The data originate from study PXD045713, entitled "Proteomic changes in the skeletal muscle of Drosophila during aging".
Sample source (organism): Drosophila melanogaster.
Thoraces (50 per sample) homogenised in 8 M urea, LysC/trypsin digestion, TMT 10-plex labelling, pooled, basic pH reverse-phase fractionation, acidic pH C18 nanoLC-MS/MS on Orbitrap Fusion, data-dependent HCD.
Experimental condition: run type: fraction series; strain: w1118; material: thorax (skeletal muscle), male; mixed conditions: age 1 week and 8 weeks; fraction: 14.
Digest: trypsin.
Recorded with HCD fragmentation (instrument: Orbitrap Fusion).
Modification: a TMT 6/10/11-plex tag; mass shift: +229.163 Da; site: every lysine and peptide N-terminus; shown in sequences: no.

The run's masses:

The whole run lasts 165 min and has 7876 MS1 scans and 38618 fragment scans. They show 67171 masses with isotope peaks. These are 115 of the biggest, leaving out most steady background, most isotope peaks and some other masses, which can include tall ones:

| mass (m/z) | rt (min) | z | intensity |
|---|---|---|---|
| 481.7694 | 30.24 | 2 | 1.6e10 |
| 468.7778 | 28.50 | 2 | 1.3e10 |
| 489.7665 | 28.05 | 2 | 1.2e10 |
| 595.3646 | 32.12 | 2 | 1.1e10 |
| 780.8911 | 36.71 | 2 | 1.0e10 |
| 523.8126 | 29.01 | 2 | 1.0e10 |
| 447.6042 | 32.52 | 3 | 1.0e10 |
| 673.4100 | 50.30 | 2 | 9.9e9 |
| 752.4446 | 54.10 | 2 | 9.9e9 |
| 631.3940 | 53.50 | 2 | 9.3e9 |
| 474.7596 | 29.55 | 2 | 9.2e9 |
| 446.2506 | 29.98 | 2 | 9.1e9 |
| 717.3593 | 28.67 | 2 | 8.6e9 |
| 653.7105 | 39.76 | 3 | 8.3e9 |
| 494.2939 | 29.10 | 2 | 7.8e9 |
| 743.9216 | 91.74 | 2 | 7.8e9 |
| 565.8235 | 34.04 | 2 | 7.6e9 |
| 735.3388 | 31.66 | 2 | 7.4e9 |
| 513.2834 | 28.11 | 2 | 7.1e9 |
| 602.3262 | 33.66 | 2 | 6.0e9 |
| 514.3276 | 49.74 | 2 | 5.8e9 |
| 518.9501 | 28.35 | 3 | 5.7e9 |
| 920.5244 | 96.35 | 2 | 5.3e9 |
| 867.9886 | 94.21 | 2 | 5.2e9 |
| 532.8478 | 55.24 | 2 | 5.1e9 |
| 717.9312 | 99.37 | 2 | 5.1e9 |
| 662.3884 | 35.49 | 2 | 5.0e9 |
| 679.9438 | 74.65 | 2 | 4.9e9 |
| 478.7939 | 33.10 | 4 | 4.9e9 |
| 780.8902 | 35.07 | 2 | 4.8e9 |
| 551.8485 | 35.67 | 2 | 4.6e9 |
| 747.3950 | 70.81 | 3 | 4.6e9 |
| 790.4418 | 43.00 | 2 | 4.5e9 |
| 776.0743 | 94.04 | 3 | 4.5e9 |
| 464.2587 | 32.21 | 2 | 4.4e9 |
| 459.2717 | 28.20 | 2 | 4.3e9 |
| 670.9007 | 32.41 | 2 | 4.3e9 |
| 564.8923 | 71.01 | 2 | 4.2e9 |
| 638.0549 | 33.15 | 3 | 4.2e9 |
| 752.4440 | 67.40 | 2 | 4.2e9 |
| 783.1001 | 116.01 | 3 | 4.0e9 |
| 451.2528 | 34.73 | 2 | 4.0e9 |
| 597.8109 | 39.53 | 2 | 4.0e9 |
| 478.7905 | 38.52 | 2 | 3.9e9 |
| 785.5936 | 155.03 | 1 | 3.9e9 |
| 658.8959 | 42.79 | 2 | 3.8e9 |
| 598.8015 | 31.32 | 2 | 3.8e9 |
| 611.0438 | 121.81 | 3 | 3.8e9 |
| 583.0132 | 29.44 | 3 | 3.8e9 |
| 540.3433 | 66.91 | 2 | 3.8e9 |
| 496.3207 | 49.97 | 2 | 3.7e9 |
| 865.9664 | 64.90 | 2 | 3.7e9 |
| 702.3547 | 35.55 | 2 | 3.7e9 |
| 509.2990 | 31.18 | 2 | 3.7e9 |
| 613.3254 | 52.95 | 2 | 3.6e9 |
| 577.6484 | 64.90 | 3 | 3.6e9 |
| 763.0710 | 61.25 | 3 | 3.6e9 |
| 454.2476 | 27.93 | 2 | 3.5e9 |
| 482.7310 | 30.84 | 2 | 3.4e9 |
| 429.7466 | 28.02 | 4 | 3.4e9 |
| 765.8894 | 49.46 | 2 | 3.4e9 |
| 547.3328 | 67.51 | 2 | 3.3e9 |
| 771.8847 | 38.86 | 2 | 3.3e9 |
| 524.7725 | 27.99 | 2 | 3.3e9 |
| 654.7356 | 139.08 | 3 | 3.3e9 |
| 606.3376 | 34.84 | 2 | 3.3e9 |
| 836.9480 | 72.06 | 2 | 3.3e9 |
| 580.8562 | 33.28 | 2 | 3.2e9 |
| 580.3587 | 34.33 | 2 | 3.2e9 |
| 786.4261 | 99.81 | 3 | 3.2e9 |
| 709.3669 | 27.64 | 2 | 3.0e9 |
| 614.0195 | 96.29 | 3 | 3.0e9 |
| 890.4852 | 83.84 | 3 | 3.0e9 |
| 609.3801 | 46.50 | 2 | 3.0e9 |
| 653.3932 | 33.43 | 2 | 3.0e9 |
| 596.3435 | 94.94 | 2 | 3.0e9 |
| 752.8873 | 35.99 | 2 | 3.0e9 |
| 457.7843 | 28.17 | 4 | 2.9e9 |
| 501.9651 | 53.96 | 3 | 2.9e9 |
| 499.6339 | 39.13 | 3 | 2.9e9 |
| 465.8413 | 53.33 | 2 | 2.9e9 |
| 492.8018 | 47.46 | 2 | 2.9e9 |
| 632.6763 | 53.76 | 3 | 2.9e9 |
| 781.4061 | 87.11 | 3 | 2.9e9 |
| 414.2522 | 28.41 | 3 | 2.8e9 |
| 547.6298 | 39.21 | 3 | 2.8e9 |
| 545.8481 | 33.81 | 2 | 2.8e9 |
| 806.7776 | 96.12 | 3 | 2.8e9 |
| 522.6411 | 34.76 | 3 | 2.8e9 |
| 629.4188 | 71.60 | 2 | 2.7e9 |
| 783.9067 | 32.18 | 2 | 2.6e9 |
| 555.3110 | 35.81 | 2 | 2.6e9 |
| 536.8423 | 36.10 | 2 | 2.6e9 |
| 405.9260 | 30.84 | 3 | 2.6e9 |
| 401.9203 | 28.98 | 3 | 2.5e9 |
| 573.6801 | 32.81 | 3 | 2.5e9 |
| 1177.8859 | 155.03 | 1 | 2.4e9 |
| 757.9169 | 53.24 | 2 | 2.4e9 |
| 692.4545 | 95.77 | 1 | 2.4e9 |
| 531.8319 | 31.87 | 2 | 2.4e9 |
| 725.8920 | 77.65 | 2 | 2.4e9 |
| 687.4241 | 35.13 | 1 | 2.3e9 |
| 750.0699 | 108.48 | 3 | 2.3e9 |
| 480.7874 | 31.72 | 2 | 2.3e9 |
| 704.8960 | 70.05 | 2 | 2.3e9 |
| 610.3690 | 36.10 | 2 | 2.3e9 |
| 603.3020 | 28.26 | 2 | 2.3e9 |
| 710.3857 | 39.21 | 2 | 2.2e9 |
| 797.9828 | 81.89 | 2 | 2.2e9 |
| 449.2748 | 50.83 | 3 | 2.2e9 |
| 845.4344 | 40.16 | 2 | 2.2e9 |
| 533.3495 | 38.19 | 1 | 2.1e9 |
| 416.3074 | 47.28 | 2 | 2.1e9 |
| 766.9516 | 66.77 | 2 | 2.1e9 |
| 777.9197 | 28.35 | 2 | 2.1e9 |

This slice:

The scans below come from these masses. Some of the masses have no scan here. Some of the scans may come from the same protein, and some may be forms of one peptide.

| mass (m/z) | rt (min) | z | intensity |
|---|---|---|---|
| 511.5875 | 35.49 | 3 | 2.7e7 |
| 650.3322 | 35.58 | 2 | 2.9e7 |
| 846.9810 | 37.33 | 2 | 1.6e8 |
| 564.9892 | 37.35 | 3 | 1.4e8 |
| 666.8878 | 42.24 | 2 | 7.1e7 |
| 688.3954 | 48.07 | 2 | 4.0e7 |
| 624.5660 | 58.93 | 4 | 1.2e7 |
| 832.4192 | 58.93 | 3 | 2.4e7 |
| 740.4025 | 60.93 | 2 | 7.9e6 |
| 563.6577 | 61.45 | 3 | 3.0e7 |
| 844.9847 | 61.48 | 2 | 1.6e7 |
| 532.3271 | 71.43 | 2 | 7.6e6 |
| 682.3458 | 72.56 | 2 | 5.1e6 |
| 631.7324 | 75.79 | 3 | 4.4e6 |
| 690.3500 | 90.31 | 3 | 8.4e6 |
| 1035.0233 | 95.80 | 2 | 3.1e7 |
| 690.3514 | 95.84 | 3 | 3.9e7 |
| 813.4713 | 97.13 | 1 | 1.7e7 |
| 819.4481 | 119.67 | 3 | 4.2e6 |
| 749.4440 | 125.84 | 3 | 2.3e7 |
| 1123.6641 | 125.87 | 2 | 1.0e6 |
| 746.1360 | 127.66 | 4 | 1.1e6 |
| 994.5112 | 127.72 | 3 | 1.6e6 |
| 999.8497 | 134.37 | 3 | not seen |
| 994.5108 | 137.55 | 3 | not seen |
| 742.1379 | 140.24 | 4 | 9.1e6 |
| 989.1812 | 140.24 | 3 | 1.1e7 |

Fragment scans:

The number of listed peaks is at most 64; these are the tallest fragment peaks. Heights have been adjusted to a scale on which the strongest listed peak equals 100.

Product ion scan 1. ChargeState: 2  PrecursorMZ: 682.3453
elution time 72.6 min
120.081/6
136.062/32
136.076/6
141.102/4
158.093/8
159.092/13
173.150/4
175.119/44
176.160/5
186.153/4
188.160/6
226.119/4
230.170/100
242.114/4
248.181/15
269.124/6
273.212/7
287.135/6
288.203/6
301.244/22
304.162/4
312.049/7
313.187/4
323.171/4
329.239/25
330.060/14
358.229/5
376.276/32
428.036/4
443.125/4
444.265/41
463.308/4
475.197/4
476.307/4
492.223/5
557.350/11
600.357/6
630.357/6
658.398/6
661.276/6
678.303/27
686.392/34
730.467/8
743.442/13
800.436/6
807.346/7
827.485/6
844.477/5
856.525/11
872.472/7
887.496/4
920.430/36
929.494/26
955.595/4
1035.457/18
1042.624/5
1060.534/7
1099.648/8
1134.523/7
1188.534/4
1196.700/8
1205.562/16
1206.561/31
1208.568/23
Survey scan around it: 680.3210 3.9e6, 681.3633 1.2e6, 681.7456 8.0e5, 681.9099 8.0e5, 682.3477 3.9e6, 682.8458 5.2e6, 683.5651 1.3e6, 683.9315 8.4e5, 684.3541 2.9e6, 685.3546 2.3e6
Top hit: VDIEWGMER
Match confidence: high, 99%
Source protein: Protein suppressor of forked (su(f), P25991)
Annotation: y_1 = 175.119 | y_2 = 304.162 | y_4 = 492.223 | y_5 = 678.303 | y_6 = 807.346 | y_7 = 920.430 | y_8 = 1035.457 | b_1 = 329.239 | b_2 = 444.265 | b_3 = 557.350 | b_4 = 686.392 | b_5 = 872.472 | b_6 = 929.494 | b_7 = 1060.534 | y_1-17 = 158.093 | y_2-17 = 287.135 | y_4-17 = 475.197 | y_5-17 = 661.276 | a_1 = 301.244 | a_4 = 658.398 | a_5 = 844.477 | imm. W = 159.092 | intact tag = 230.170

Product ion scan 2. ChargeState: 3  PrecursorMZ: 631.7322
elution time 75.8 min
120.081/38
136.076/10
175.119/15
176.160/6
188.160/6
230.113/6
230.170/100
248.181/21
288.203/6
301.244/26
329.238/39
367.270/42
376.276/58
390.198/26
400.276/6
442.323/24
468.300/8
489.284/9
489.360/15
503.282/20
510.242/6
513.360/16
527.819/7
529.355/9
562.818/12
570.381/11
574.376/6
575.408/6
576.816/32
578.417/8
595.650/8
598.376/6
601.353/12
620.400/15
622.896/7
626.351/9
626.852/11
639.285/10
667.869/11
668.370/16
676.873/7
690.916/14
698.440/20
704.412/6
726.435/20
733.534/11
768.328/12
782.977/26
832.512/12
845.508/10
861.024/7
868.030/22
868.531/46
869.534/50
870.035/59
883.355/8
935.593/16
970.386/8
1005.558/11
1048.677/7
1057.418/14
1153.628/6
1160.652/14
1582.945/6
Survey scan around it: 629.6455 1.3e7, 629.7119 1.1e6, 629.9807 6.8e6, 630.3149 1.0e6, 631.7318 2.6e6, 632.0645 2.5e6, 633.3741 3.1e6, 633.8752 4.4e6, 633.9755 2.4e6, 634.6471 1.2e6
Top hit: VIAGQFLSDKK
Match confidence: high, 99%
Source protein: 1-phosphatidylinositol 4,5-bisphosphate phosphodiesterase (norpA, P13217)
Annotation: y_1 = 376.276 | y_2 = 733.534 | y_2(2+) = 367.270 | y_4 = 935.593 | y_4(2+) = 468.300 | y_5 = 1048.677 | y_6(2+) = 598.376 | y_8(2+) = 690.916 | y_9(2+) = 726.435 | y_10(2+) = 782.977 | b_1 = 329.238 | b_2 = 442.323 | b_3 = 513.360 | b_4 = 570.381 | b_5 = 698.440 | b_6 = 845.508 | b_9 = 1160.652 | a_1 = 301.244 | imm. F = 120.081 | intact tag = 230.170

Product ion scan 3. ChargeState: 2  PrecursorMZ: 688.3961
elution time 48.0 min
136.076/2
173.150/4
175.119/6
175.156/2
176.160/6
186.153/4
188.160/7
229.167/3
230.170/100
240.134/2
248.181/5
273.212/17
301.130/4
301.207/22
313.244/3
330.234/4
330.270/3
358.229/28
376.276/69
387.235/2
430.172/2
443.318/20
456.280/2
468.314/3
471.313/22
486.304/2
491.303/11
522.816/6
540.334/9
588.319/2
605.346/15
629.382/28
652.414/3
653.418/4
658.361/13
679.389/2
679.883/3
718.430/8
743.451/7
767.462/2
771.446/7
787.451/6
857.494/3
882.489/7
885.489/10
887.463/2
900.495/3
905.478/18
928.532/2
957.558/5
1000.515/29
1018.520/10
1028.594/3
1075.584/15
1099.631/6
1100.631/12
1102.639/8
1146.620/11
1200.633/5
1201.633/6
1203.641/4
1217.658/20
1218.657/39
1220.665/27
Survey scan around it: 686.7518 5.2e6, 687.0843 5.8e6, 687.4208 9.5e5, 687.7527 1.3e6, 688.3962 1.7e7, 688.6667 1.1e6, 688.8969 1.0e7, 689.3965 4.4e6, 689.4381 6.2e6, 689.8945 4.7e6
Top hit: AELDLNDK
Match confidence: medium, 70%
Source protein: LD47413p (CG6316, Q8SZY9), if the peptide is right
Annotation: y_1 = 376.276 | y_2 = 491.303 | y_3 = 605.346 | y_4 = 718.430 | y_7 = 1075.584 | b_1 = 301.207 | b_4 = 658.361 | b_5 = 771.446 | b_6 = 885.489 | b_7 = 1000.515 | y_3-17 = 588.319 | y_6-18 = 928.532 | a_1 = 273.212 | a_5 = 743.451 | a_6 = 857.494 | precursor-18(2+) = 679.389 | precursor-17(2+) = 679.883 | intact tag = 230.170

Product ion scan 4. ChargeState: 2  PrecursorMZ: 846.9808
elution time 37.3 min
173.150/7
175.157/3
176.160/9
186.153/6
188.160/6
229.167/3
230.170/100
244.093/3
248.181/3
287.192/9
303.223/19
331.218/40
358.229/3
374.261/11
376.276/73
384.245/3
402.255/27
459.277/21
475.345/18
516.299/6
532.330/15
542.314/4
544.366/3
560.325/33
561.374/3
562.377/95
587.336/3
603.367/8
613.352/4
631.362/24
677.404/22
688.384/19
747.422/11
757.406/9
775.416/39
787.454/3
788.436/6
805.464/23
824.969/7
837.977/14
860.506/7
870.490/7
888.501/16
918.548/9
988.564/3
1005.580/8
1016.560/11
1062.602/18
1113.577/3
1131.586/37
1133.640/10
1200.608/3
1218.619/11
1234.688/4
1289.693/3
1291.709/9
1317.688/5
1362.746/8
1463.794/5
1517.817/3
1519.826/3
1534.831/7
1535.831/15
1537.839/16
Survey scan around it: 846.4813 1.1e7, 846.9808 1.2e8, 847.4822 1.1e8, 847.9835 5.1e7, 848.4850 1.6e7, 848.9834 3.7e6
Top hit: TAGTAGSIQDSVK
Match confidence: high, 99%
Source protein: Collagen alpha-1(IV) chain (Col4a1, P08120)
Annotation: y_1 = 376.276 | y_2 = 475.345 | y_3 = 562.377 | y_4 = 677.404 | y_5 = 805.464 | y_6 = 918.548 | y_7 = 1005.580 | y_8 = 1062.602 | y_9 = 1133.640 | y_10 = 1234.688 | y_11 = 1291.709 | y_12 = 1362.746 | b_1 = 331.218 | b_2 = 402.255 | b_3 = 459.277 | b_4 = 560.325 | b_5 = 631.362 | b_6 = 688.384 | b_7 = 775.416 | b_8 = 888.501 | b_9 = 1016.560 | b_10 = 1131.586 | b_11 = 1218.619 | b_12 = 1317.688 | y_3-18 = 544.366 | y_5-18 = 787.454 | y_5-17 = 788.436 | b_2-18 = 384.245 | b_4-18 = 542.314 | b_5-18 = 613.352 | b_7-18 = 757.406 | b_8-18 = 870.490 | b_10-18 = 1113.577 | b_11-18 = 1200.608 | a_1 = 303.223 | a_2 = 374.261 | a_4 = 532.330 | a_5 = 603.367 | a_7 = 747.422 | a_8 = 860.506 | a_9 = 988.564 | a_12 = 1289.693 | precursor-18(2+) = 837.977 | QD internal = 244.093 | intact tag = 230.170

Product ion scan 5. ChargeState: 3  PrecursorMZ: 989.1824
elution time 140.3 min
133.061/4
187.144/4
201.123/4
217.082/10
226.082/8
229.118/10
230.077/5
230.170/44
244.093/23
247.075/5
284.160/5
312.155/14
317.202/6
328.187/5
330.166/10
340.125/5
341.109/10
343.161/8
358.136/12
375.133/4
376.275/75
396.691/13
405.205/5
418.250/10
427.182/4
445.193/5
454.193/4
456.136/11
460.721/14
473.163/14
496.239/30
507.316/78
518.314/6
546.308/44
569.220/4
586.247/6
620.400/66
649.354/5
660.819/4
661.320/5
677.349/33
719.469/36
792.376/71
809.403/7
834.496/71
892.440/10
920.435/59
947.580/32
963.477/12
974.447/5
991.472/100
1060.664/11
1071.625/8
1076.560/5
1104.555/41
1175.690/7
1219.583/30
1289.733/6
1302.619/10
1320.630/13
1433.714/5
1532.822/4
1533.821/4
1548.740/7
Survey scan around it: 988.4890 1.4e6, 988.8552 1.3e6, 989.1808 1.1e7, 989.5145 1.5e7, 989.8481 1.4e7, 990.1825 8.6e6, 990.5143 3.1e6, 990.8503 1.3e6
Top hit: STQMDQAIDTLDQNDLIDVLMK
Match confidence: high, 99%
Source protein: Actin-related protein 2/3 complex subunit 5 (Arpc5, Q9VQD8)
Annotation: y_1 = 376.275 | y_2 = 507.316 | y_3 = 620.400 | y_4 = 719.469 | y_5 = 834.496 | y_6 = 947.580 | y_7 = 1060.664 | y_8 = 1175.690 | y_9 = 1289.733 | y_11 = 1532.822 | b_1 = 317.202 | b_2 = 418.250 | b_3 = 546.308 | b_4 = 677.349 | b_5 = 792.376 | b_6 = 920.435 | b_7 = 991.472 | b_8 = 1104.555 | b_9 = 1219.583 | b_10 = 1320.630 | b_11 = 1433.714 | b_12 = 1548.740 | b_7-17 = 974.447 | b_10-18 = 1302.619 | a_3 = 518.314 | a_4 = 649.354 | a_6 = 892.440 | a_7 = 963.477 | a_8 = 1076.560 | ID-28 internal = 201.123 | DT internal = 217.082 | ID internal = 229.118 | ND internal = 230.077 | DQ internal = 244.093 | MD internal = 247.075 | IDT-18 internal = 312.155 | IDV internal = 328.187 | IDT internal = 330.166 | NDL internal = 343.161 | DQN internal = 358.136 | QMD internal = 375.133 | DTLD internal = 445.193 | DQND internal = 473.163 | intact tag = 230.170 | y_11 isotope = 1533.821

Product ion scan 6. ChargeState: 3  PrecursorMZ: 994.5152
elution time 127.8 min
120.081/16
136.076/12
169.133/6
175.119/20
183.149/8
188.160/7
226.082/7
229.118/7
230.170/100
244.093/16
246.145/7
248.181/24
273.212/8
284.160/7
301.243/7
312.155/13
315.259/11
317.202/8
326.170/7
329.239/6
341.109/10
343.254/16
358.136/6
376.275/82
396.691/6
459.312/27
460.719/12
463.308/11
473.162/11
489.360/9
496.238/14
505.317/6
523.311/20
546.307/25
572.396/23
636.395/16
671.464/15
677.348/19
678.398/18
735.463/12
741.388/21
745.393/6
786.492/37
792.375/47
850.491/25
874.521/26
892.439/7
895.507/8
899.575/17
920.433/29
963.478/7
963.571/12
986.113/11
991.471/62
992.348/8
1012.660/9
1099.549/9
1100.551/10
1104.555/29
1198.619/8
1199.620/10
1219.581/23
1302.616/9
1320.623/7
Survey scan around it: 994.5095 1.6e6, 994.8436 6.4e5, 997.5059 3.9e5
Against scan 5, this peptide measures about 16.00 Da heavier. Recurring here: that scan's b_4, b_5, b_6, b_7, b_8, b_9, b_10 and y_1. Shifted by that mass: scan 5's y_2 to 523.311, y_3 to 636.395, y_4 to 735.463, y_5 to 850.491, y_6 to 963.571.
Top hit: STQMDQAIDTLDQNDLIDVLM[Oxidation]K
Match confidence: high, 99%
Source protein: Actin-related protein 2/3 complex subunit 5 (Arpc5, Q9VQD8)
Annotation: y_1 = 376.275 | y_2 = 523.311 | y_3 = 636.395 | y_4 = 735.463 | y_5 = 850.491 | y_6 = 963.571 | b_1 = 317.202 | b_3 = 546.307 | b_4 = 677.348 | b_5 = 792.375 | b_6 = 920.433 | b_7 = 991.471 | b_8 = 1104.555 | b_9 = 1219.581 | b_10 = 1320.623 | y_2-64 = 459.312 | y_3-64 = 572.396 | y_4-64 = 671.464 | y_5-64 = 786.492 | y_6-64 = 899.575 | y_7-64 = 1012.660 | b_10-18 = 1302.616 | a_6 = 892.439 | a_7 = 963.478 | DQN internal = 358.136 | DQND internal = 473.162 | intact tag = 230.170

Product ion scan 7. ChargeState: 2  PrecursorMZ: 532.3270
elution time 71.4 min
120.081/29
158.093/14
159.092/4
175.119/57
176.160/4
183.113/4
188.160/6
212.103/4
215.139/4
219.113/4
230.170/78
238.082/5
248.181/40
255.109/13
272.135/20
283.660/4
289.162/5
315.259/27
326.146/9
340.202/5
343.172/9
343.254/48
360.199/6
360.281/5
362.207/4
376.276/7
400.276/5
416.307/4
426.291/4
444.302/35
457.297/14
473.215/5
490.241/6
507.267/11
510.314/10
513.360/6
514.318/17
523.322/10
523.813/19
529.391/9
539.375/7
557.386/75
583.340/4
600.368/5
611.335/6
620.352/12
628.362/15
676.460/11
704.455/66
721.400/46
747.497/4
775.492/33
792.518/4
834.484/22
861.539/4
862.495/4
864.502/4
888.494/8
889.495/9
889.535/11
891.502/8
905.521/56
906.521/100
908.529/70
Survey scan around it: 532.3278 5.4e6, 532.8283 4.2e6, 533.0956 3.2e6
Top hit: LTLFANR
Match confidence: low, 55%
Alternative assignments: LTLFNAR (very low, 20%)
These differ by one swap of neighbours.
Annotation (first sequence): y_1 = 175.119 | y_2 = 289.162 | y_3 = 360.199 | y_4 = 507.267 | y_5 = 620.352 | y_6 = 721.400 | b_1 = 343.254 | b_2 = 444.302 | b_3 = 557.386 | b_4 = 704.455 | b_5 = 775.492 | b_6 = 889.535 | y_1-17 = 158.093 | y_2-17 = 272.135 | y_3-17 = 343.172 | y_4-17 = 490.241 | b_2-18 = 426.291 | b_3-18 = 539.375 | a_1 = 315.259 | a_2 = 416.307 | a_3 = 529.391 | a_4 = 676.460 | a_5 = 747.497 | a_6 = 861.539 | precursor-18(2+) = 523.322 | precursor-17(2+) = 523.813 | TL internal = 215.139 | FA internal = 219.113 | TLF internal = 362.207 | imm. F = 120.081 | intact tag = 230.170

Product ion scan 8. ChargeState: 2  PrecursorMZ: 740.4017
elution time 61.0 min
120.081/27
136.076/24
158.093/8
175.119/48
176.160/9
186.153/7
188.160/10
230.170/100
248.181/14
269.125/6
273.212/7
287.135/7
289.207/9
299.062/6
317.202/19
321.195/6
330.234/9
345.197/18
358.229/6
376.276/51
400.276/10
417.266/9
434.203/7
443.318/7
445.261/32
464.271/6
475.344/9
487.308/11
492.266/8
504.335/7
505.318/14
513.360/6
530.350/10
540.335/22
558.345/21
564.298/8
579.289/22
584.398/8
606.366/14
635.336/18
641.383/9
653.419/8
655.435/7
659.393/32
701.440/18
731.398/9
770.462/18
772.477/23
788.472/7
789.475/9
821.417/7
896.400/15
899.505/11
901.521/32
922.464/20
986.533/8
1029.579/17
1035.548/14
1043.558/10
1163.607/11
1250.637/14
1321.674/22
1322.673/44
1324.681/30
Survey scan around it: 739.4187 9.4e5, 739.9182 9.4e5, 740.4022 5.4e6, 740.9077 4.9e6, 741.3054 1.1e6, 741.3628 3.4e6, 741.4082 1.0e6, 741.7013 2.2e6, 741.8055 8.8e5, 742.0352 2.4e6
Top hit: SQITLEQFER
Match confidence: high, 99%
Source protein: Receptor mediated endocytosis 8, isoform A (Rme-8, A1Z7S0)
Annotation: y_1 = 175.119 | y_4 = 579.289 | y_6 = 821.417 | y_7 = 922.464 | y_8 = 1035.548 | y_9 = 1163.607 | b_1 = 317.202 | b_2 = 445.261 | b_3 = 558.345 | b_4 = 659.393 | b_5 = 772.477 | b_6 = 901.521 | b_7 = 1029.579 | y_1-17 = 158.093 | y_2-17 = 287.135 | y_3-17 = 434.203 | b_3-18 = 540.335 | b_4-18 = 641.383 | a_1 = 289.207 | a_2 = 417.266 | a_3 = 530.350 | precursor-18(2+) = 731.398 | imm. F = 120.081 | intact tag = 230.170

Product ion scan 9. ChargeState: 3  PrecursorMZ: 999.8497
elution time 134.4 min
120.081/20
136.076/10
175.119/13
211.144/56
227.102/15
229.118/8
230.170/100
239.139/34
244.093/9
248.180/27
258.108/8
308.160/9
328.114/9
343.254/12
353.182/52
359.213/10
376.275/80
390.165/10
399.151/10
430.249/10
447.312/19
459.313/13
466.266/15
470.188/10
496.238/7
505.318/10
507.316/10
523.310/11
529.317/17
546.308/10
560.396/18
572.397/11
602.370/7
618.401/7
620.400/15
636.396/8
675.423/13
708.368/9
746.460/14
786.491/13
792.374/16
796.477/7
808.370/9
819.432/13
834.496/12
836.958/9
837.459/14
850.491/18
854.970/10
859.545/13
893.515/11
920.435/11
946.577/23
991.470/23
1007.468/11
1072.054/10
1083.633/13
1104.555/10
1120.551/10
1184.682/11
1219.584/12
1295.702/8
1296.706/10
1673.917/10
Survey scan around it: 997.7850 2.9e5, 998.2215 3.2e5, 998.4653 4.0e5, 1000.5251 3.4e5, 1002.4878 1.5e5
Relative to scan 6, the neutral mass is about 16.00 Da heavier. Shared peaks include that scan's b_3, y_1, y_2, y_3 and y_5. Moved by the same mass: that scan's b_5 to 808.370, b_7 to 1007.468, b_8 to 1120.551.
Top hit: STQM[Oxidation]DQAIDTLDQNDLIDVLM[Oxidation]K
Match confidence: fairly high, 90%
Source protein: Actin-related protein 2/3 complex subunit 5 (Arpc5, Q9VQD8)
Annotation: y_1 = 376.275 | y_2 = 523.310 | y_3 = 636.396 | y_5 = 850.491 | b_3 = 546.308 | b_5 = 808.370 | b_7 = 1007.468 | b_8 = 1120.551 | y_2-64 = 459.313 | y_3-64 = 572.397 | y_5-64 = 786.491 | intact tag = 230.170

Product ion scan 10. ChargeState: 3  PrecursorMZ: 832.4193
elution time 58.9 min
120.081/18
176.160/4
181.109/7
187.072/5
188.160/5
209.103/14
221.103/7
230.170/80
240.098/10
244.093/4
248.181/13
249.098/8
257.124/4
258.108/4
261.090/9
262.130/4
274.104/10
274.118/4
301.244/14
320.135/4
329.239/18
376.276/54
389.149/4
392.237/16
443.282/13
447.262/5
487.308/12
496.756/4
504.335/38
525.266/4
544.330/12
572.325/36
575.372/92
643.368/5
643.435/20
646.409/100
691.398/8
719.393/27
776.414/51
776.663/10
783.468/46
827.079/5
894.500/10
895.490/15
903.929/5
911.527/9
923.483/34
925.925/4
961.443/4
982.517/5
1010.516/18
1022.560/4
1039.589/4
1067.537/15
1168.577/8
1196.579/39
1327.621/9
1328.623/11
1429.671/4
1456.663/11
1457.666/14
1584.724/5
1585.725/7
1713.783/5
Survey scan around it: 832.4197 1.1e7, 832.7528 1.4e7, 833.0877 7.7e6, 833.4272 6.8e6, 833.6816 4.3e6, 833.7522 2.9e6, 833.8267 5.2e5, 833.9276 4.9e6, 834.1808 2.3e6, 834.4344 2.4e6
Top hit: VNEFGFSGEMEQQHAAQK
Match confidence: high, 99%
Source protein: LP05054p (Dmel\CG3702, Q9VQX6)
Annotation: y_1 = 376.276 | y_2 = 504.335 | y_3 = 575.372 | y_4 = 646.409 | y_5 = 783.468 | y_5(2+) = 392.237 | y_6 = 911.527 | y_7 = 1039.589 | b_1 = 329.239 | b_2 = 443.282 | b_3 = 572.325 | b_4 = 719.393 | b_5 = 776.414 | b_6 = 923.483 | b_7 = 1010.516 | b_8 = 1067.537 | b_9 = 1196.579 | b_10 = 1327.621 | b_11 = 1456.663 | b_12 = 1584.724 | y_2-17 = 487.308 | y_6-17 = 894.500 | y_7-17 = 1022.560 | a_1 = 301.244 | a_3 = 544.330 | a_4 = 691.398 | a_6 = 895.490 | a_7 = 982.517 | a_9 = 1168.577 | HA-28 internal = 181.109 | GE internal = 187.072 | HA internal = 209.103 | EQ-18 internal = 240.098 | NE internal = 244.093 | QQ internal = 257.124 | EQ internal = 258.108 | EM internal = 261.090 | SGE internal = 274.104 | MEQ internal = 389.149 | imm. F = 120.081 | intact tag = 230.170 | b_10 isotope = 1328.623 | b_11 isotope = 1457.666 | b_12 isotope = 1585.725

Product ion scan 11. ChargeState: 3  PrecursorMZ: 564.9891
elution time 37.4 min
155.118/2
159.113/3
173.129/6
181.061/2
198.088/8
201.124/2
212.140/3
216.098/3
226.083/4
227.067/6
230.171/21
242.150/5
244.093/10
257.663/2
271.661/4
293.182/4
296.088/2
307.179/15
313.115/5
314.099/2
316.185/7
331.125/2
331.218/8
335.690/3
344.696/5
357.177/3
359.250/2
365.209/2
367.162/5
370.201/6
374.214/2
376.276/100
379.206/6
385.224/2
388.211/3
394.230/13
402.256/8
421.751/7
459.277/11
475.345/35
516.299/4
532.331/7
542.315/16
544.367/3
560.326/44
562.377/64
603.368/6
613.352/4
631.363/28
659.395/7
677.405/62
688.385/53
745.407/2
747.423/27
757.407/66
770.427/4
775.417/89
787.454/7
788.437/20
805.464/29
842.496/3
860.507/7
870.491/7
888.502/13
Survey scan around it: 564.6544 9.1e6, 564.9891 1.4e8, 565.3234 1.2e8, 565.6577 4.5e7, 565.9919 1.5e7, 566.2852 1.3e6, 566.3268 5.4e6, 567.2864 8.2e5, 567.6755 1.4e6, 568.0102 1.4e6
Same neutral mass as scan 4, in a different charge state and at about the same time. The peaks in common include that scan's b_6, b_7, b_8, y_1, y_2, y_3, y_4 and y_5.
Top hit: TAGTAGSIQDSVK
Match confidence: high, 99%
Source protein: Collagen alpha-1(IV) chain (Col4a1, P08120)
Annotation: y_1 = 376.276 | y_2 = 475.345 | y_3 = 562.377 | y_4 = 677.405 | y_5 = 805.464 | b_1 = 331.218 | b_2 = 402.256 | b_3 = 459.277 | b_4 = 560.326 | b_5 = 631.363 | b_6 = 688.385 | b_7 = 775.417 | b_8 = 888.502 | y_1-17 = 359.250 | y_3-18 = 544.367 | y_4-18 = 659.395 | y_5-18 = 787.454 | y_5-17 = 788.437 | y_5-18(2+) = 394.230 | b_4-18 = 542.315 | b_5-18 = 613.352 | b_7-18 = 757.407 | b_8-18 = 870.491 | a_4 = 532.331 | a_5 = 603.368 | a_7 = 747.423 | a_8 = 860.507 | SI-28 internal = 173.129 | AGS-18 internal = 198.088 | SI internal = 201.124 | AGS internal = 216.098 | IQ internal = 242.150 | QD internal = 244.093 | QDS-18 internal = 313.115 | QDS internal = 331.125 | IQD internal = 357.177 | intact tag = 230.171

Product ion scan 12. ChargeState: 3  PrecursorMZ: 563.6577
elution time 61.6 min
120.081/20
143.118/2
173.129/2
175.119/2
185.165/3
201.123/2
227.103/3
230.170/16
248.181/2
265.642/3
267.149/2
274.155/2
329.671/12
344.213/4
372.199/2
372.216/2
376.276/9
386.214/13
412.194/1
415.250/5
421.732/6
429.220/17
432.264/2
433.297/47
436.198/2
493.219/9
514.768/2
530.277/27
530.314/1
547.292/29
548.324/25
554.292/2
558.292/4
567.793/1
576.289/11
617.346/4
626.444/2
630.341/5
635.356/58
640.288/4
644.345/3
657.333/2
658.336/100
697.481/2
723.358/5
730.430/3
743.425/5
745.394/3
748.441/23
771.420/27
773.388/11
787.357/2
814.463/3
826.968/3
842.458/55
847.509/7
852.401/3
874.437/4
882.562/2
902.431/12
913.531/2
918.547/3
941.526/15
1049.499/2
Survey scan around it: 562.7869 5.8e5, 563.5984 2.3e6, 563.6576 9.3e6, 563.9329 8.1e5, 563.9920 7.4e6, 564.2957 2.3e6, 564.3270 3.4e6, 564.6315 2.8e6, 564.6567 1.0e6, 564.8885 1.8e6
Top hit: NADQIAVLSDGK
Match confidence: high, 99%
Source protein: LD18126p (EG:171D11.2, Q8SWW9)
Annotation: y_1 = 376.276 | y_2 = 433.297 | y_3 = 548.324 | y_4 = 635.356 | y_5 = 748.441 | y_6 = 847.509 | y_7 = 918.547 | b_1 = 344.213 | b_2 = 415.250 | b_3 = 530.277 | b_4 = 658.336 | b_5 = 771.420 | b_6 = 842.458 | b_7 = 941.526 | y_3-18 = 530.314 | y_4-18 = 617.346 | y_5-18 = 730.430 | a_4 = 630.341 | a_5 = 743.425 | a_6 = 814.463 | a_7 = 913.531 | LS-28 internal = 173.129 | LS internal = 201.123 | intact tag = 230.170

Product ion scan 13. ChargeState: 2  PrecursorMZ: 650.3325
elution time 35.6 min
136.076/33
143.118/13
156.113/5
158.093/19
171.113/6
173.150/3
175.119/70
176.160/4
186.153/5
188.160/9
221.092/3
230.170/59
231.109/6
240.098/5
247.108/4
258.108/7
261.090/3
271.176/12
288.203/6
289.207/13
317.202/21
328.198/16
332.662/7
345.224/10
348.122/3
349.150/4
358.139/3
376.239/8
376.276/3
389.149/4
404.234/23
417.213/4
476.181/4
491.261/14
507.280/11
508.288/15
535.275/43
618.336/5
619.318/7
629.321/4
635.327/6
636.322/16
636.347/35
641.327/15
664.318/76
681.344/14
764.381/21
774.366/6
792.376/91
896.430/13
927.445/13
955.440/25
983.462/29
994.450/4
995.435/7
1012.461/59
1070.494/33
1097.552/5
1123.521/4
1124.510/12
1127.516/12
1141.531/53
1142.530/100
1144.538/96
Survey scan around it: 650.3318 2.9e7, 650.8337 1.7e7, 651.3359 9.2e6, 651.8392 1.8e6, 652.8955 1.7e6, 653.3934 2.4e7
Top hit: SSMEQYGIR
Match confidence: high, 99%
Source protein: Arouser, isoform A (aru, Q8IPW1)
Annotation: y_1 = 175.119 | y_2 = 288.203 | y_3 = 345.224 | y_4 = 508.288 | y_5 = 636.347 | y_7 = 896.430 | y_8 = 983.462 | b_1 = 317.202 | b_2 = 404.234 | b_3 = 535.275 | b_4 = 664.318 | b_5 = 792.376 | b_6 = 955.440 | b_7 = 1012.461 | y_1-17 = 158.093 | y_2-17 = 271.176 | y_3-17 = 328.198 | y_4-17 = 491.261 | y_5-17 = 619.318 | b_5-18 = 774.366 | b_7-18 = 994.450 | b_7-17 = 995.435 | a_1 = 289.207 | a_2 = 376.239 | a_3 = 507.280 | a_4 = 636.322 | a_5 = 764.381 | a_6 = 927.445 | precursor-18(2+) = 641.327 | GI-28 internal = 143.118 | GI internal = 171.113 | YG internal = 221.092 | EQ-18 internal = 240.098 | EQ internal = 258.108 | ME internal = 261.090 | SME internal = 348.122 | QYG internal = 349.150 | MEQ internal = 389.149 | SMEQ internal = 476.181 | imm. Y = 136.076 | intact tag = 230.170

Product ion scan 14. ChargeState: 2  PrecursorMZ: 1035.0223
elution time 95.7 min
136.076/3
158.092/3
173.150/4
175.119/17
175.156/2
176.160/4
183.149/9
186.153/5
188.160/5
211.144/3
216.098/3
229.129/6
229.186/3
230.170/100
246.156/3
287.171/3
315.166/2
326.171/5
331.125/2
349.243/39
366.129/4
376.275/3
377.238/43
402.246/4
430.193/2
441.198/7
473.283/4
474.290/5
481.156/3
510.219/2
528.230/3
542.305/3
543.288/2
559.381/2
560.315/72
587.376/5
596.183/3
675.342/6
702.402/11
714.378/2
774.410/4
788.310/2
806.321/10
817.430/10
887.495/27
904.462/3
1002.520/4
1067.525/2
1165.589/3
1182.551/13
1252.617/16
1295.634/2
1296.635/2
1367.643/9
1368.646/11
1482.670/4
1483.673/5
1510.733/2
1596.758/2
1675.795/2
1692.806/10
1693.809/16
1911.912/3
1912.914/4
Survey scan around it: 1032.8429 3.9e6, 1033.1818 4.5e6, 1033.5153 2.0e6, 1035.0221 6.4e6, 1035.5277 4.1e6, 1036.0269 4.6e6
Top hit: FPIDDSYDIVDSAGVAR
Match confidence: high, 99%
Source protein: Collagen alpha-1(IV) chain (Col4a1, P08120)
Annotation: y_1 = 175.119 | y_2 = 246.156 | y_4 = 402.246 | y_5 = 473.283 | y_6 = 560.315 | y_7 = 675.342 | y_8 = 774.410 | y_9 = 887.495 | y_10 = 1002.520 | y_11 = 1165.589 | y_12 = 1252.617 | y_13 = 1367.643 | y_14 = 1482.670 | y_16 = 1692.806 | b_1 = 377.238 | b_2 = 474.290 | b_3 = 587.376 | b_4 = 702.402 | b_5 = 817.430 | b_6 = 904.462 | b_7 = 1067.525 | b_8 = 1182.551 | b_9 = 1295.634 | b_12 = 1596.758 | y_1-17 = 158.092 | y_2-17 = 229.129 | y_6-18 = 542.305 | y_6-17 = 543.288 | y_16-17 = 1675.795 | a_1 = 349.243 | a_3 = 559.381 | PI-28 internal = 183.149 | PI internal = 211.144 | SAG internal = 216.098 | SAGV internal = 315.166 | PID internal = 326.171 | DSAG internal = 331.125 | DSY internal = 366.129 | PIDD internal = 441.198 | DDSY internal = 481.156 | PIDDS internal = 528.230 | imm. Y = 136.076 | intact tag = 230.170 | b_9 isotope = 1296.635 | y_13 isotope = 1368.646 | y_14 isotope = 1483.673 | y_16 isotope = 1693.809

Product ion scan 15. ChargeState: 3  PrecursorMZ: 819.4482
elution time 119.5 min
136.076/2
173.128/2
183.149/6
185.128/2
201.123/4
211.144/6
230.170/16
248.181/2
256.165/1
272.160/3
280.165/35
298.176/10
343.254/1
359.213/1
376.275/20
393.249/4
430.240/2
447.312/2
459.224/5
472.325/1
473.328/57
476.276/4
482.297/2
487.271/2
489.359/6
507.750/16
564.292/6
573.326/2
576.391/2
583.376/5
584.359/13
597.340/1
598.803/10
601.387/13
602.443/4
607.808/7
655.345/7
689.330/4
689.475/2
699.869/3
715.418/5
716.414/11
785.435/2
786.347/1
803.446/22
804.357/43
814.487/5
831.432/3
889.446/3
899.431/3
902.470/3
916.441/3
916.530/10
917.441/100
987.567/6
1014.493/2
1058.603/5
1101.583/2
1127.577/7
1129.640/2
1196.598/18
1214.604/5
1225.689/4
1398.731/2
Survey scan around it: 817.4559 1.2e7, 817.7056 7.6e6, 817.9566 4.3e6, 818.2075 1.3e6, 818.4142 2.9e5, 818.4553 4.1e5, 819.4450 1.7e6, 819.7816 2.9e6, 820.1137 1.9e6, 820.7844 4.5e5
Top hit: EQSDDLPLSLAAALSDQPK
Match confidence: high, 99%
Source protein: Conserved oligomeric Golgi complex subunit 1 (Cog1, Q9VGC3)
Annotation: y_1 = 376.275 | y_2 = 473.328 | y_3 = 601.387 | y_4 = 716.414 | y_5 = 803.446 | y_6 = 916.530 | y_7 = 987.567 | y_8 = 1058.603 | y_9 = 1129.640 | b_1 = 359.213 | b_2 = 487.271 | b_4 = 689.330 | b_5 = 804.357 | b_6 = 917.441 | b_7 = 1014.493 | b_8 = 1127.577 | b_9 = 1214.604 | b_11 = 1398.731 | y_3-18 = 583.376 | y_3-17 = 584.359 | y_5-18 = 785.435 | y_10-17 = 1225.689 | b_5-18 = 786.347 | b_6-18 = 899.431 | b_9-18 = 1196.598 | a_6 = 889.446 | LS-28 internal = 173.128 | LP-28 internal = 183.149 | LA internal = 185.128 | LS internal = 201.123 | LP internal = 211.144 | LAA internal = 256.165 | SLA internal = 272.160 | PLS-18 internal = 280.165 | PLS internal = 298.176 | PLSLA internal = 482.297 | intact tag = 230.170

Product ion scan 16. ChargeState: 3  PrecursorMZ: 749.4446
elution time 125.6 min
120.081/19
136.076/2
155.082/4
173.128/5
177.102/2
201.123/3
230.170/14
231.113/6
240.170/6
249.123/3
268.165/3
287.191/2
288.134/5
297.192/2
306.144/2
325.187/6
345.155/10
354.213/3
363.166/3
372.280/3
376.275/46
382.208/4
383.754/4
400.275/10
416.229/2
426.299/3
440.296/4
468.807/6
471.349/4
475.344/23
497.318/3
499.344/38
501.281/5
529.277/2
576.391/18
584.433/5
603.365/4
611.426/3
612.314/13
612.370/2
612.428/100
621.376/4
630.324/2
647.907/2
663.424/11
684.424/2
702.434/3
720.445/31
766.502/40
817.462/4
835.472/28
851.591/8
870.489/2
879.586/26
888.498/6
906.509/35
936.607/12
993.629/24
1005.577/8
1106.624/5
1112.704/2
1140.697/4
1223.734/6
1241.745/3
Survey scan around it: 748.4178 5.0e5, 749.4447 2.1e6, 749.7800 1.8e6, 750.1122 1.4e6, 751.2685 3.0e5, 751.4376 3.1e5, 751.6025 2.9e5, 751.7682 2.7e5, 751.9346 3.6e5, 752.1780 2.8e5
Top hit: GLVLPGIGGFTVADGSTVK
Match confidence: high, 99%
Source protein: Nedd8-activating enzyme E1 regulatory subunit (APP-BP1, Q9VTE9)
Annotation: y_1 = 376.275 | y_2 = 475.344 | y_3 = 576.391 | y_4 = 663.424 | y_5 = 720.445 | y_6 = 835.472 | y_7 = 906.509 | y_8 = 1005.577 | y_9 = 1106.624 | b_1 = 287.191 | b_2 = 400.275 | b_3 = 499.344 | b_4 = 612.428 | b_6 = 766.502 | b_7 = 879.586 | b_8 = 936.607 | b_9 = 993.629 | b_10 = 1140.697 | b_11 = 1241.745 | y_5-18 = 702.434 | y_6-18 = 817.462 | y_7-18 = 888.498 | b_11-18 = 1223.734 | a_2 = 372.280 | a_3 = 471.349 | a_4 = 584.433 | a_7 = 851.591 | a_10 = 1112.704 | PG internal = 155.082 | TV-28 internal = 173.128 | TV internal = 201.123 | FT-18 internal = 231.113 | FT internal = 249.123 | LPG internal = 268.165 | GFT-18 internal = 288.134 | GFT internal = 306.144 | PGIG internal = 325.187 | GGFT internal = 363.166 | PGIGG internal = 382.208 | PGIGGF internal = 529.277 | imm. F = 120.081 | intact tag = 230.170

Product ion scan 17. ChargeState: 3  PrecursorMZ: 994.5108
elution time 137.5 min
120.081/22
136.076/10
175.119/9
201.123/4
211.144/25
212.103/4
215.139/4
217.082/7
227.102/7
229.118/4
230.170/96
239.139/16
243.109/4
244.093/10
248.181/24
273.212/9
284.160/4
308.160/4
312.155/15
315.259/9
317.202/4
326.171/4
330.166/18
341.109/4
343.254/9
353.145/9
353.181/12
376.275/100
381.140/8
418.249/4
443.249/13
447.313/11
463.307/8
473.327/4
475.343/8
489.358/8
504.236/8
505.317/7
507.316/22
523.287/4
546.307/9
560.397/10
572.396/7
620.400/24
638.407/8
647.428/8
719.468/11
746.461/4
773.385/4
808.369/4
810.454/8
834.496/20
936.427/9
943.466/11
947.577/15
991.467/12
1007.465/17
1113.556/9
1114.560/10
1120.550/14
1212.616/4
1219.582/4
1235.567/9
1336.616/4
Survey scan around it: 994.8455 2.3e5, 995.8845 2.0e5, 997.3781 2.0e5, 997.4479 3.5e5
The same precursor as scan 6, but 10 min later. A modification may sit on another residue here, which would move the fragments between the two sites. Recurring here: scan 6's b_1, b_3 and y_1.
Top hit: STQM[Oxidation]DQAIDTLDQNDLIDVLMK
Match confidence: high, 99%
Source protein: Actin-related protein 2/3 complex subunit 5 (Arpc5, Q9VQD8)
Annotation: y_1 = 376.275 | y_2 = 507.316 | y_3 = 620.400 | y_4 = 719.468 | y_5 = 834.496 | y_6 = 947.577 | b_1 = 317.202 | b_2 = 418.249 | b_3 = 546.307 | b_5 = 808.369 | b_6 = 936.427 | b_7 = 1007.465 | b_8 = 1120.550 | b_9 = 1235.567 | b_10 = 1336.616 | b_7-64 = 943.466 | IDT-18 internal = 312.155 | IDT internal = 330.166 | IDTL internal = 443.249 | intact tag = 230.170

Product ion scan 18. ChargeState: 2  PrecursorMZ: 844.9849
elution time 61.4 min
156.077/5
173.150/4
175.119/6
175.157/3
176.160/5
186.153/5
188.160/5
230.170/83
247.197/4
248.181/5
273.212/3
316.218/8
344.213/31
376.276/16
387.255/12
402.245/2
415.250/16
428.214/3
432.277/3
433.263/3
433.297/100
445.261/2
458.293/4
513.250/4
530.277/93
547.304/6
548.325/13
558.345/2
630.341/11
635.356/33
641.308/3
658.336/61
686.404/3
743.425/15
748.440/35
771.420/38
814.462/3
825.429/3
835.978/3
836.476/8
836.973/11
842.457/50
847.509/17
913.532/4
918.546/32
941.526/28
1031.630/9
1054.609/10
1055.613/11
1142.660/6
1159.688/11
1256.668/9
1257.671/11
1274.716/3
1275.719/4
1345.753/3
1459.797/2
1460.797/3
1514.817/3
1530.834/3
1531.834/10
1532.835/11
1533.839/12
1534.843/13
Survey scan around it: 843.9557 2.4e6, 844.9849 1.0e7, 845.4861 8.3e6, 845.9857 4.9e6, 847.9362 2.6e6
Same neutral mass as scan 12, in a different charge state and at about the same time. Shared peaks include that scan's b_7, y_1, y_2, y_3, y_4, y_5, y_6 and y_7.
Top hit: NADQIAVLSDGK
Match confidence: high, 99%
Source protein: LD18126p (EG:171D11.2, Q8SWW9)
Annotation: y_1 = 376.276 | y_2 = 433.297 | y_3 = 548.325 | y_4 = 635.356 | y_5 = 748.440 | y_6 = 847.509 | y_7 = 918.546 | y_8 = 1031.630 | y_9 = 1159.688 | y_10 = 1274.716 | y_11 = 1345.753 | b_1 = 344.213 | b_2 = 415.250 | b_3 = 530.277 | b_4 = 658.336 | b_5 = 771.420 | b_6 = 842.457 | b_7 = 941.526 | b_8 = 1054.609 | b_10 = 1256.668 | y_9-17 = 1142.660 | b_3-17 = 513.250 | b_4-17 = 641.308 | b_6-17 = 825.429 | a_1 = 316.218 | a_2 = 387.255 | a_4 = 630.341 | a_5 = 743.425 | a_6 = 814.462 | a_7 = 913.532 | precursor-18(2+) = 835.978 | precursor-17(2+) = 836.476 | ADQI internal = 428.214 | intact tag = 230.170 | precursor-17(2+) isotope = 836.973 | b_8 isotope = 1055.613 | b_10 isotope = 1257.671 | y_10 isotope = 1275.719

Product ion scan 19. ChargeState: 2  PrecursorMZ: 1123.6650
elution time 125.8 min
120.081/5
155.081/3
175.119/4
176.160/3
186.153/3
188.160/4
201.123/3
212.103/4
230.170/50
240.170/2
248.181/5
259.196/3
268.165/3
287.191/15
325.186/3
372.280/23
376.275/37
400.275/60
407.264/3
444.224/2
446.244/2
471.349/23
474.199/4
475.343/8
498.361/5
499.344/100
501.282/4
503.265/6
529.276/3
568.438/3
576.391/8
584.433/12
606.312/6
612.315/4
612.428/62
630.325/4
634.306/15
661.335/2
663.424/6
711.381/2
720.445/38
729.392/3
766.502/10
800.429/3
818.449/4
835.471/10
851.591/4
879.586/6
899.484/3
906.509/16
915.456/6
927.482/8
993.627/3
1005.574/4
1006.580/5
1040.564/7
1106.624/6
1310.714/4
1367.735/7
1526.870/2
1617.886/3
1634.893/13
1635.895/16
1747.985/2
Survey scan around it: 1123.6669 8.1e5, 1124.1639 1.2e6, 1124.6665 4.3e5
Same neutral mass as scan 16, in a different charge state and at about the same time. Recurring here: that scan's y_2, y_3, y_4, y_5, y_6, y_7, y_8 and y_9.
Top hit: GLVLPGIGGFTVADGSTVK
Match confidence: high, 99%
Source protein: Nedd8-activating enzyme E1 regulatory subunit (APP-BP1, Q9VTE9)
Annotation: y_1 = 376.275 | y_2 = 475.343 | y_3 = 576.391 | y_4 = 663.424 | y_5 = 720.445 | y_6 = 835.471 | y_7 = 906.509 | y_8 = 1005.574 | y_9 = 1106.624 | y_11 = 1310.714 | y_12 = 1367.735 | y_15 = 1634.893 | y_16 = 1747.985 | b_1 = 287.191 | b_2 = 400.275 | b_3 = 499.344 | b_4 = 612.428 | b_6 = 766.502 | b_7 = 879.586 | b_9 = 993.627 | b_14 = 1526.870 | y_6-17 = 818.449 | a_1 = 259.196 | a_2 = 372.280 | a_3 = 471.349 | a_4 = 584.433 | a_7 = 851.591 | PG internal = 155.081 | TV internal = 201.123 | LPG internal = 268.165 | PGIG internal = 325.186 | PGIGGF internal = 529.276 | imm. F = 120.081 | intact tag = 230.170 | y_8 isotope = 1006.580 | y_15 isotope = 1635.895

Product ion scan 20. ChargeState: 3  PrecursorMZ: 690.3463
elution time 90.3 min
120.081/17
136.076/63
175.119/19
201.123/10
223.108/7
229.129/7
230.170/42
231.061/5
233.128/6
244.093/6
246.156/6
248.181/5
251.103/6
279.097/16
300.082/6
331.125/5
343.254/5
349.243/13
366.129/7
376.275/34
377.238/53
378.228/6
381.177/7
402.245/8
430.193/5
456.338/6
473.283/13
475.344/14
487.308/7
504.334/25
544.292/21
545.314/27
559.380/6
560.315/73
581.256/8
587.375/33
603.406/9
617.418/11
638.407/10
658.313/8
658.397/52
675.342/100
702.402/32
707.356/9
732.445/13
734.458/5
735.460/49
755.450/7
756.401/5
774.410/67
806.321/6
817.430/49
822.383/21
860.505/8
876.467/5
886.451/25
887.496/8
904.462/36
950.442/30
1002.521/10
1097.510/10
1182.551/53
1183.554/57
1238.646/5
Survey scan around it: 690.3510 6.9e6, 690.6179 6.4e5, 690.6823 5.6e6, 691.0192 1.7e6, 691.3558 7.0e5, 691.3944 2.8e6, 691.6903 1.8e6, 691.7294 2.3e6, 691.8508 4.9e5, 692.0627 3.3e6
The same neutral mass as scan 14, at another charge, but 5 min earlier. Shared peaks include scan 14's y_2, y_4, y_5, y_6, y_7, y_8, y_9 and y_10.
Top hit: FPIDDSYDIVDSAGVAR
Match confidence: fairly high, 90%
Source protein: Collagen alpha-1(IV) chain (Col4a1, P08120)
Annotation: y_1 = 175.119 | y_2 = 246.156 | y_4 = 402.245 | y_5 = 473.283 | y_6 = 560.315 | y_7 = 675.342 | y_8 = 774.410 | y_9 = 887.496 | y_10 = 1002.521 | b_1 = 377.238 | b_3 = 587.375 | b_4 = 702.402 | b_5 = 817.430 | b_6 = 904.462 | b_8 = 1182.551 | y_2-17 = 229.129 | y_7-17 = 658.313 | y_8-18 = 756.401 | b_6-18 = 886.451 | a_1 = 349.243 | a_3 = 559.380 | a_6 = 876.467 | SY-28 internal = 223.108 | DD internal = 231.061 | SY internal = 251.103 | YD internal = 279.097 | DSAG internal = 331.125 | DSY internal = 366.129 | imm. F = 120.081 | imm. Y = 136.076 | intact tag = 230.170 | b_8 isotope = 1183.554

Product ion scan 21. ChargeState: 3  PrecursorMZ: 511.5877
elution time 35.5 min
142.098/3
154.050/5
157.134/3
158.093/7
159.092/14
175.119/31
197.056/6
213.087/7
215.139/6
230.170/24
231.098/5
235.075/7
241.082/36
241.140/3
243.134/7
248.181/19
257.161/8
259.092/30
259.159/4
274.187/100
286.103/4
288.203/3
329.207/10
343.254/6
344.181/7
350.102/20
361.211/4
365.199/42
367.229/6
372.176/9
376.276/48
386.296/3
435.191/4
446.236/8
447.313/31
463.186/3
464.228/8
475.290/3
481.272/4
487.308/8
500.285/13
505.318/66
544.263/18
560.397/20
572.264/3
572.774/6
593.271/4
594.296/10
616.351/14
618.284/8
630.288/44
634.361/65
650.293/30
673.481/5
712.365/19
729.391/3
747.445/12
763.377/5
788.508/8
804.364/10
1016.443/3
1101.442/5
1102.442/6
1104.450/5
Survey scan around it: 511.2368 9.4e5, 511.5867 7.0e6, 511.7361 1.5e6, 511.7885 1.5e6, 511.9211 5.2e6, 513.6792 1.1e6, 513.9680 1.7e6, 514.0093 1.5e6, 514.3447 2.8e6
Top hit: MRPDWGDGDVR
Match confidence: high, 99%
Source protein: Serrate RNA effector molecule homolog (Ars2, Q9V9K7)
Annotation: y_1 = 175.119 | y_2 = 274.187 | y_4 = 446.236 | y_6 = 618.284 | y_7 = 804.364 | y_9 = 1016.443 | b_1 = 361.211 | b_2(2+) = 259.159 | b_4 = 729.391 | b_4(2+) = 365.199 | b_7(2+) = 544.263 | b_8(2+) = 572.774 | b_9(2+) = 630.288 | y_1-17 = 158.093 | y_2-17 = 257.161 | b_2-17 = 500.285 | b_4-17 = 712.365 | imm. W = 159.092 | intact tag = 230.170

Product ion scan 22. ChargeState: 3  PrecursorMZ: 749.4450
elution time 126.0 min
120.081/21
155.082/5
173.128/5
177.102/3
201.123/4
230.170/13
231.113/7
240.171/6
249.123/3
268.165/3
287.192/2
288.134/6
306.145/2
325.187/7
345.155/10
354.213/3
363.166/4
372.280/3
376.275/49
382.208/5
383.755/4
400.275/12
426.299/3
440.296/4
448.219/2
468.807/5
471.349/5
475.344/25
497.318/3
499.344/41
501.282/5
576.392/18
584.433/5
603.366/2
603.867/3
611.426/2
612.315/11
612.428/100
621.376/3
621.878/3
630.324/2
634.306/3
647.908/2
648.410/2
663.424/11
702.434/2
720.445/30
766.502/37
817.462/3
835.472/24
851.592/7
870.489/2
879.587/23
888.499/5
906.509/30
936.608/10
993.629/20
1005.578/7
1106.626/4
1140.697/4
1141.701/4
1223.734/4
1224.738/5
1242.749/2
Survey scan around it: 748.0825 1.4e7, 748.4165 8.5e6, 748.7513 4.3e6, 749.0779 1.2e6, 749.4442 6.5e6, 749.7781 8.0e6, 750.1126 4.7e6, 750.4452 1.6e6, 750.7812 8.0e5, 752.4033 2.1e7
Same precursor as scan 16 and at about the same time. The peaks in common include scan 16's y_2, y_3, y_4, y_5, y_6, y_7, y_8 and y_9.
Top hit: GLVLPGIGGFTVADGSTVK
Match confidence: high, 99%
Source protein: Nedd8-activating enzyme E1 regulatory subunit (APP-BP1, Q9VTE9)
Annotation: y_1 = 376.275 | y_2 = 475.344 | y_3 = 576.392 | y_4 = 663.424 | y_5 = 720.445 | y_6 = 835.472 | y_7 = 906.509 | y_8 = 1005.578 | y_9 = 1106.626 | b_1 = 287.192 | b_2 = 400.275 | b_3 = 499.344 | b_4 = 612.428 | b_6 = 766.502 | b_7 = 879.587 | b_8 = 936.608 | b_9 = 993.629 | b_10 = 1140.697 | y_5-18 = 702.434 | y_6-18 = 817.462 | y_7-18 = 888.499 | b_11-18 = 1223.734 | a_2 = 372.280 | a_3 = 471.349 | a_4 = 584.433 | a_7 = 851.592 | PG internal = 155.082 | TV-28 internal = 173.128 | TV internal = 201.123 | FT-18 internal = 231.113 | FT internal = 249.123 | LPG internal = 268.165 | GFT-18 internal = 288.134 | GFT internal = 306.145 | PGIG internal = 325.187 | GGFT internal = 363.166 | PGIGG internal = 382.208 | imm. F = 120.081 | intact tag = 230.170 | b_10 isotope = 1141.701 | b_11-18 isotope = 1224.738

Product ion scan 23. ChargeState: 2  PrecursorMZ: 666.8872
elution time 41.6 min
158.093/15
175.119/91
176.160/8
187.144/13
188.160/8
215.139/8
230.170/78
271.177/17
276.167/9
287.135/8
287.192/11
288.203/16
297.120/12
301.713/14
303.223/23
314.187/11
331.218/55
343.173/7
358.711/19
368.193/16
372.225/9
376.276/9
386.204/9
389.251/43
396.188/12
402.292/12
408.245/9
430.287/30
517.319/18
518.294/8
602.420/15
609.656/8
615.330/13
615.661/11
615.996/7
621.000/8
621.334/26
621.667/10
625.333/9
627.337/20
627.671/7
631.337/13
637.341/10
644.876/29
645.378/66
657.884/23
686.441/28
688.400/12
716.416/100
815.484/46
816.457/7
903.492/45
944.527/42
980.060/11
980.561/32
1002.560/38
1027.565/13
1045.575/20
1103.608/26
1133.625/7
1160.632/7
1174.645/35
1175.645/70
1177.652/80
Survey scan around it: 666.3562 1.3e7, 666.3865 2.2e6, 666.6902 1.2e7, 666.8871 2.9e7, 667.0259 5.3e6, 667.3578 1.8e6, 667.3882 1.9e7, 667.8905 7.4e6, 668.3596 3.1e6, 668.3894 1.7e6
Top hit: TVSQAVETIR
Match confidence: high, 99%
Source protein: Puromycin-sensitive aminopeptidase (Psa-RC, E8NH92)
Annotation: y_1 = 175.119 | y_2 = 288.203 | y_3 = 389.251 | y_4 = 518.294 | y_6 = 688.400 | y_7 = 816.457 | y_8 = 903.492 | y_9 = 1002.560 | b_1 = 331.218 | b_2 = 430.287 | b_3 = 517.319 | b_4 = 645.378 | b_5 = 716.416 | b_6 = 815.484 | b_7 = 944.527 | b_8 = 1045.575 | y_1-17 = 158.093 | y_2-17 = 271.177 | y_3-17 = 372.225 | b_8-18 = 1027.565 | a_1 = 303.223 | a_2 = 402.292 | precursor-18(2+) = 657.884 | TI-28 internal = 187.144 | TI internal = 215.139 | SQA internal = 287.135 | VSQA internal = 386.204 | intact tag = 230.170

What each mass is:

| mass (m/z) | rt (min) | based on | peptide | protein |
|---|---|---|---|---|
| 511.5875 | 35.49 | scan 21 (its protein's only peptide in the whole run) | MRPDWGDGDVR | Ars2 (rests on one peptide) |
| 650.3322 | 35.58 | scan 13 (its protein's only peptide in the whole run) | SSMEQYGIR | aru (rests on one peptide) |
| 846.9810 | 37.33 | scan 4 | TAGTAGSIQDSVK | Col4a1 |
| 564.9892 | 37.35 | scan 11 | TAGTAGSIQDSVK | Col4a1 |
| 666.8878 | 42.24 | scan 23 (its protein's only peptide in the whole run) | TVSQAVETIR | Psa-RC (rests on one peptide) |
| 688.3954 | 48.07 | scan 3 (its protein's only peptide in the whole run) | AELDLNDK (uncertain) | LD47413p (Q8SZY9), if the peptide is right (rests on one peptide) |
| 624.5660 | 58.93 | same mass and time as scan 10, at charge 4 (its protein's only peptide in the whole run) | VNEFGFSGEMEQQHAAQK | LP05054p (Q9VQX6) (rests on one peptide) |
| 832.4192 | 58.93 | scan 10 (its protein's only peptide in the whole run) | VNEFGFSGEMEQQHAAQK | LP05054p (Q9VQX6) (rests on one peptide) |
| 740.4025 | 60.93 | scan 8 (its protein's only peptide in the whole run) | SQITLEQFER | Rme-8 (rests on one peptide) |
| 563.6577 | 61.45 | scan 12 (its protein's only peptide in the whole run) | NADQIAVLSDGK | EG:171D11.2 (rests on one peptide) |
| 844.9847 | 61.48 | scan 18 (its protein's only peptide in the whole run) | NADQIAVLSDGK | EG:171D11.2 (rests on one peptide) |
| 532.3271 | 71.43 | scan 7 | LTLFANR (uncertain) | - |
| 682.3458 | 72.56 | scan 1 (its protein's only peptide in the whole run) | VDIEWGMER | su(f) (rests on one peptide) |
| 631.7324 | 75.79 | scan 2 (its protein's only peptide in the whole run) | VIAGQFLSDKK | norpA (rests on one peptide) |
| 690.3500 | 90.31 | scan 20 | FPIDDSYDIVDSAGVAR | Col4a1 |
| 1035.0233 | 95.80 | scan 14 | FPIDDSYDIVDSAGVAR | Col4a1 |
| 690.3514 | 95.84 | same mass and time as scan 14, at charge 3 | FPIDDSYDIVDSAGVAR | Col4a1 |
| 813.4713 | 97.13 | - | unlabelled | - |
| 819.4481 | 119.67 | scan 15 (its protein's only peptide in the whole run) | EQSDDLPLSLAAALSDQPK | Cog1 (rests on one peptide) |
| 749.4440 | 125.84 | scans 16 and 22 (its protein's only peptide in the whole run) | GLVLPGIGGFTVADGSTVK | APP-BP1 (rests on one peptide) |
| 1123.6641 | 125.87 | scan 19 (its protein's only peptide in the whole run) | GLVLPGIGGFTVADGSTVK | APP-BP1 (rests on one peptide) |
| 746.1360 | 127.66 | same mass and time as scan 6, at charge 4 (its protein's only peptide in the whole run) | STQMDQAIDTLDQNDLIDVLM[Oxidation]K | Arpc5 (rests on one peptide) |
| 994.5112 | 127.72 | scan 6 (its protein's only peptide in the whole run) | STQMDQAIDTLDQNDLIDVLM[Oxidation]K | Arpc5 (rests on one peptide) |
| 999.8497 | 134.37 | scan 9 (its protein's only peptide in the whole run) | STQM[Oxidation]DQAIDTLDQNDLIDVLM[Oxidation]K | Arpc5 (rests on one peptide) |
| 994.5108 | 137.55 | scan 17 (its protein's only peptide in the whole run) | STQM[Oxidation]DQAIDTLDQNDLIDVLMK | Arpc5 (rests on one peptide) |
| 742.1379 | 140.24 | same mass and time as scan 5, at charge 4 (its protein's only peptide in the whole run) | STQMDQAIDTLDQNDLIDVLMK | Arpc5 (rests on one peptide) |
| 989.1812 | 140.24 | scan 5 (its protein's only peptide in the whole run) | STQMDQAIDTLDQNDLIDVLMK | Arpc5 (rests on one peptide) |

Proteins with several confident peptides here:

- Scans 4, 11, 14 and 20: 2 peptides of Collagen alpha-1(IV) chain (Col4a1, P08120). These scans cover residues 28-40 and 49-65 of its 1779 residues.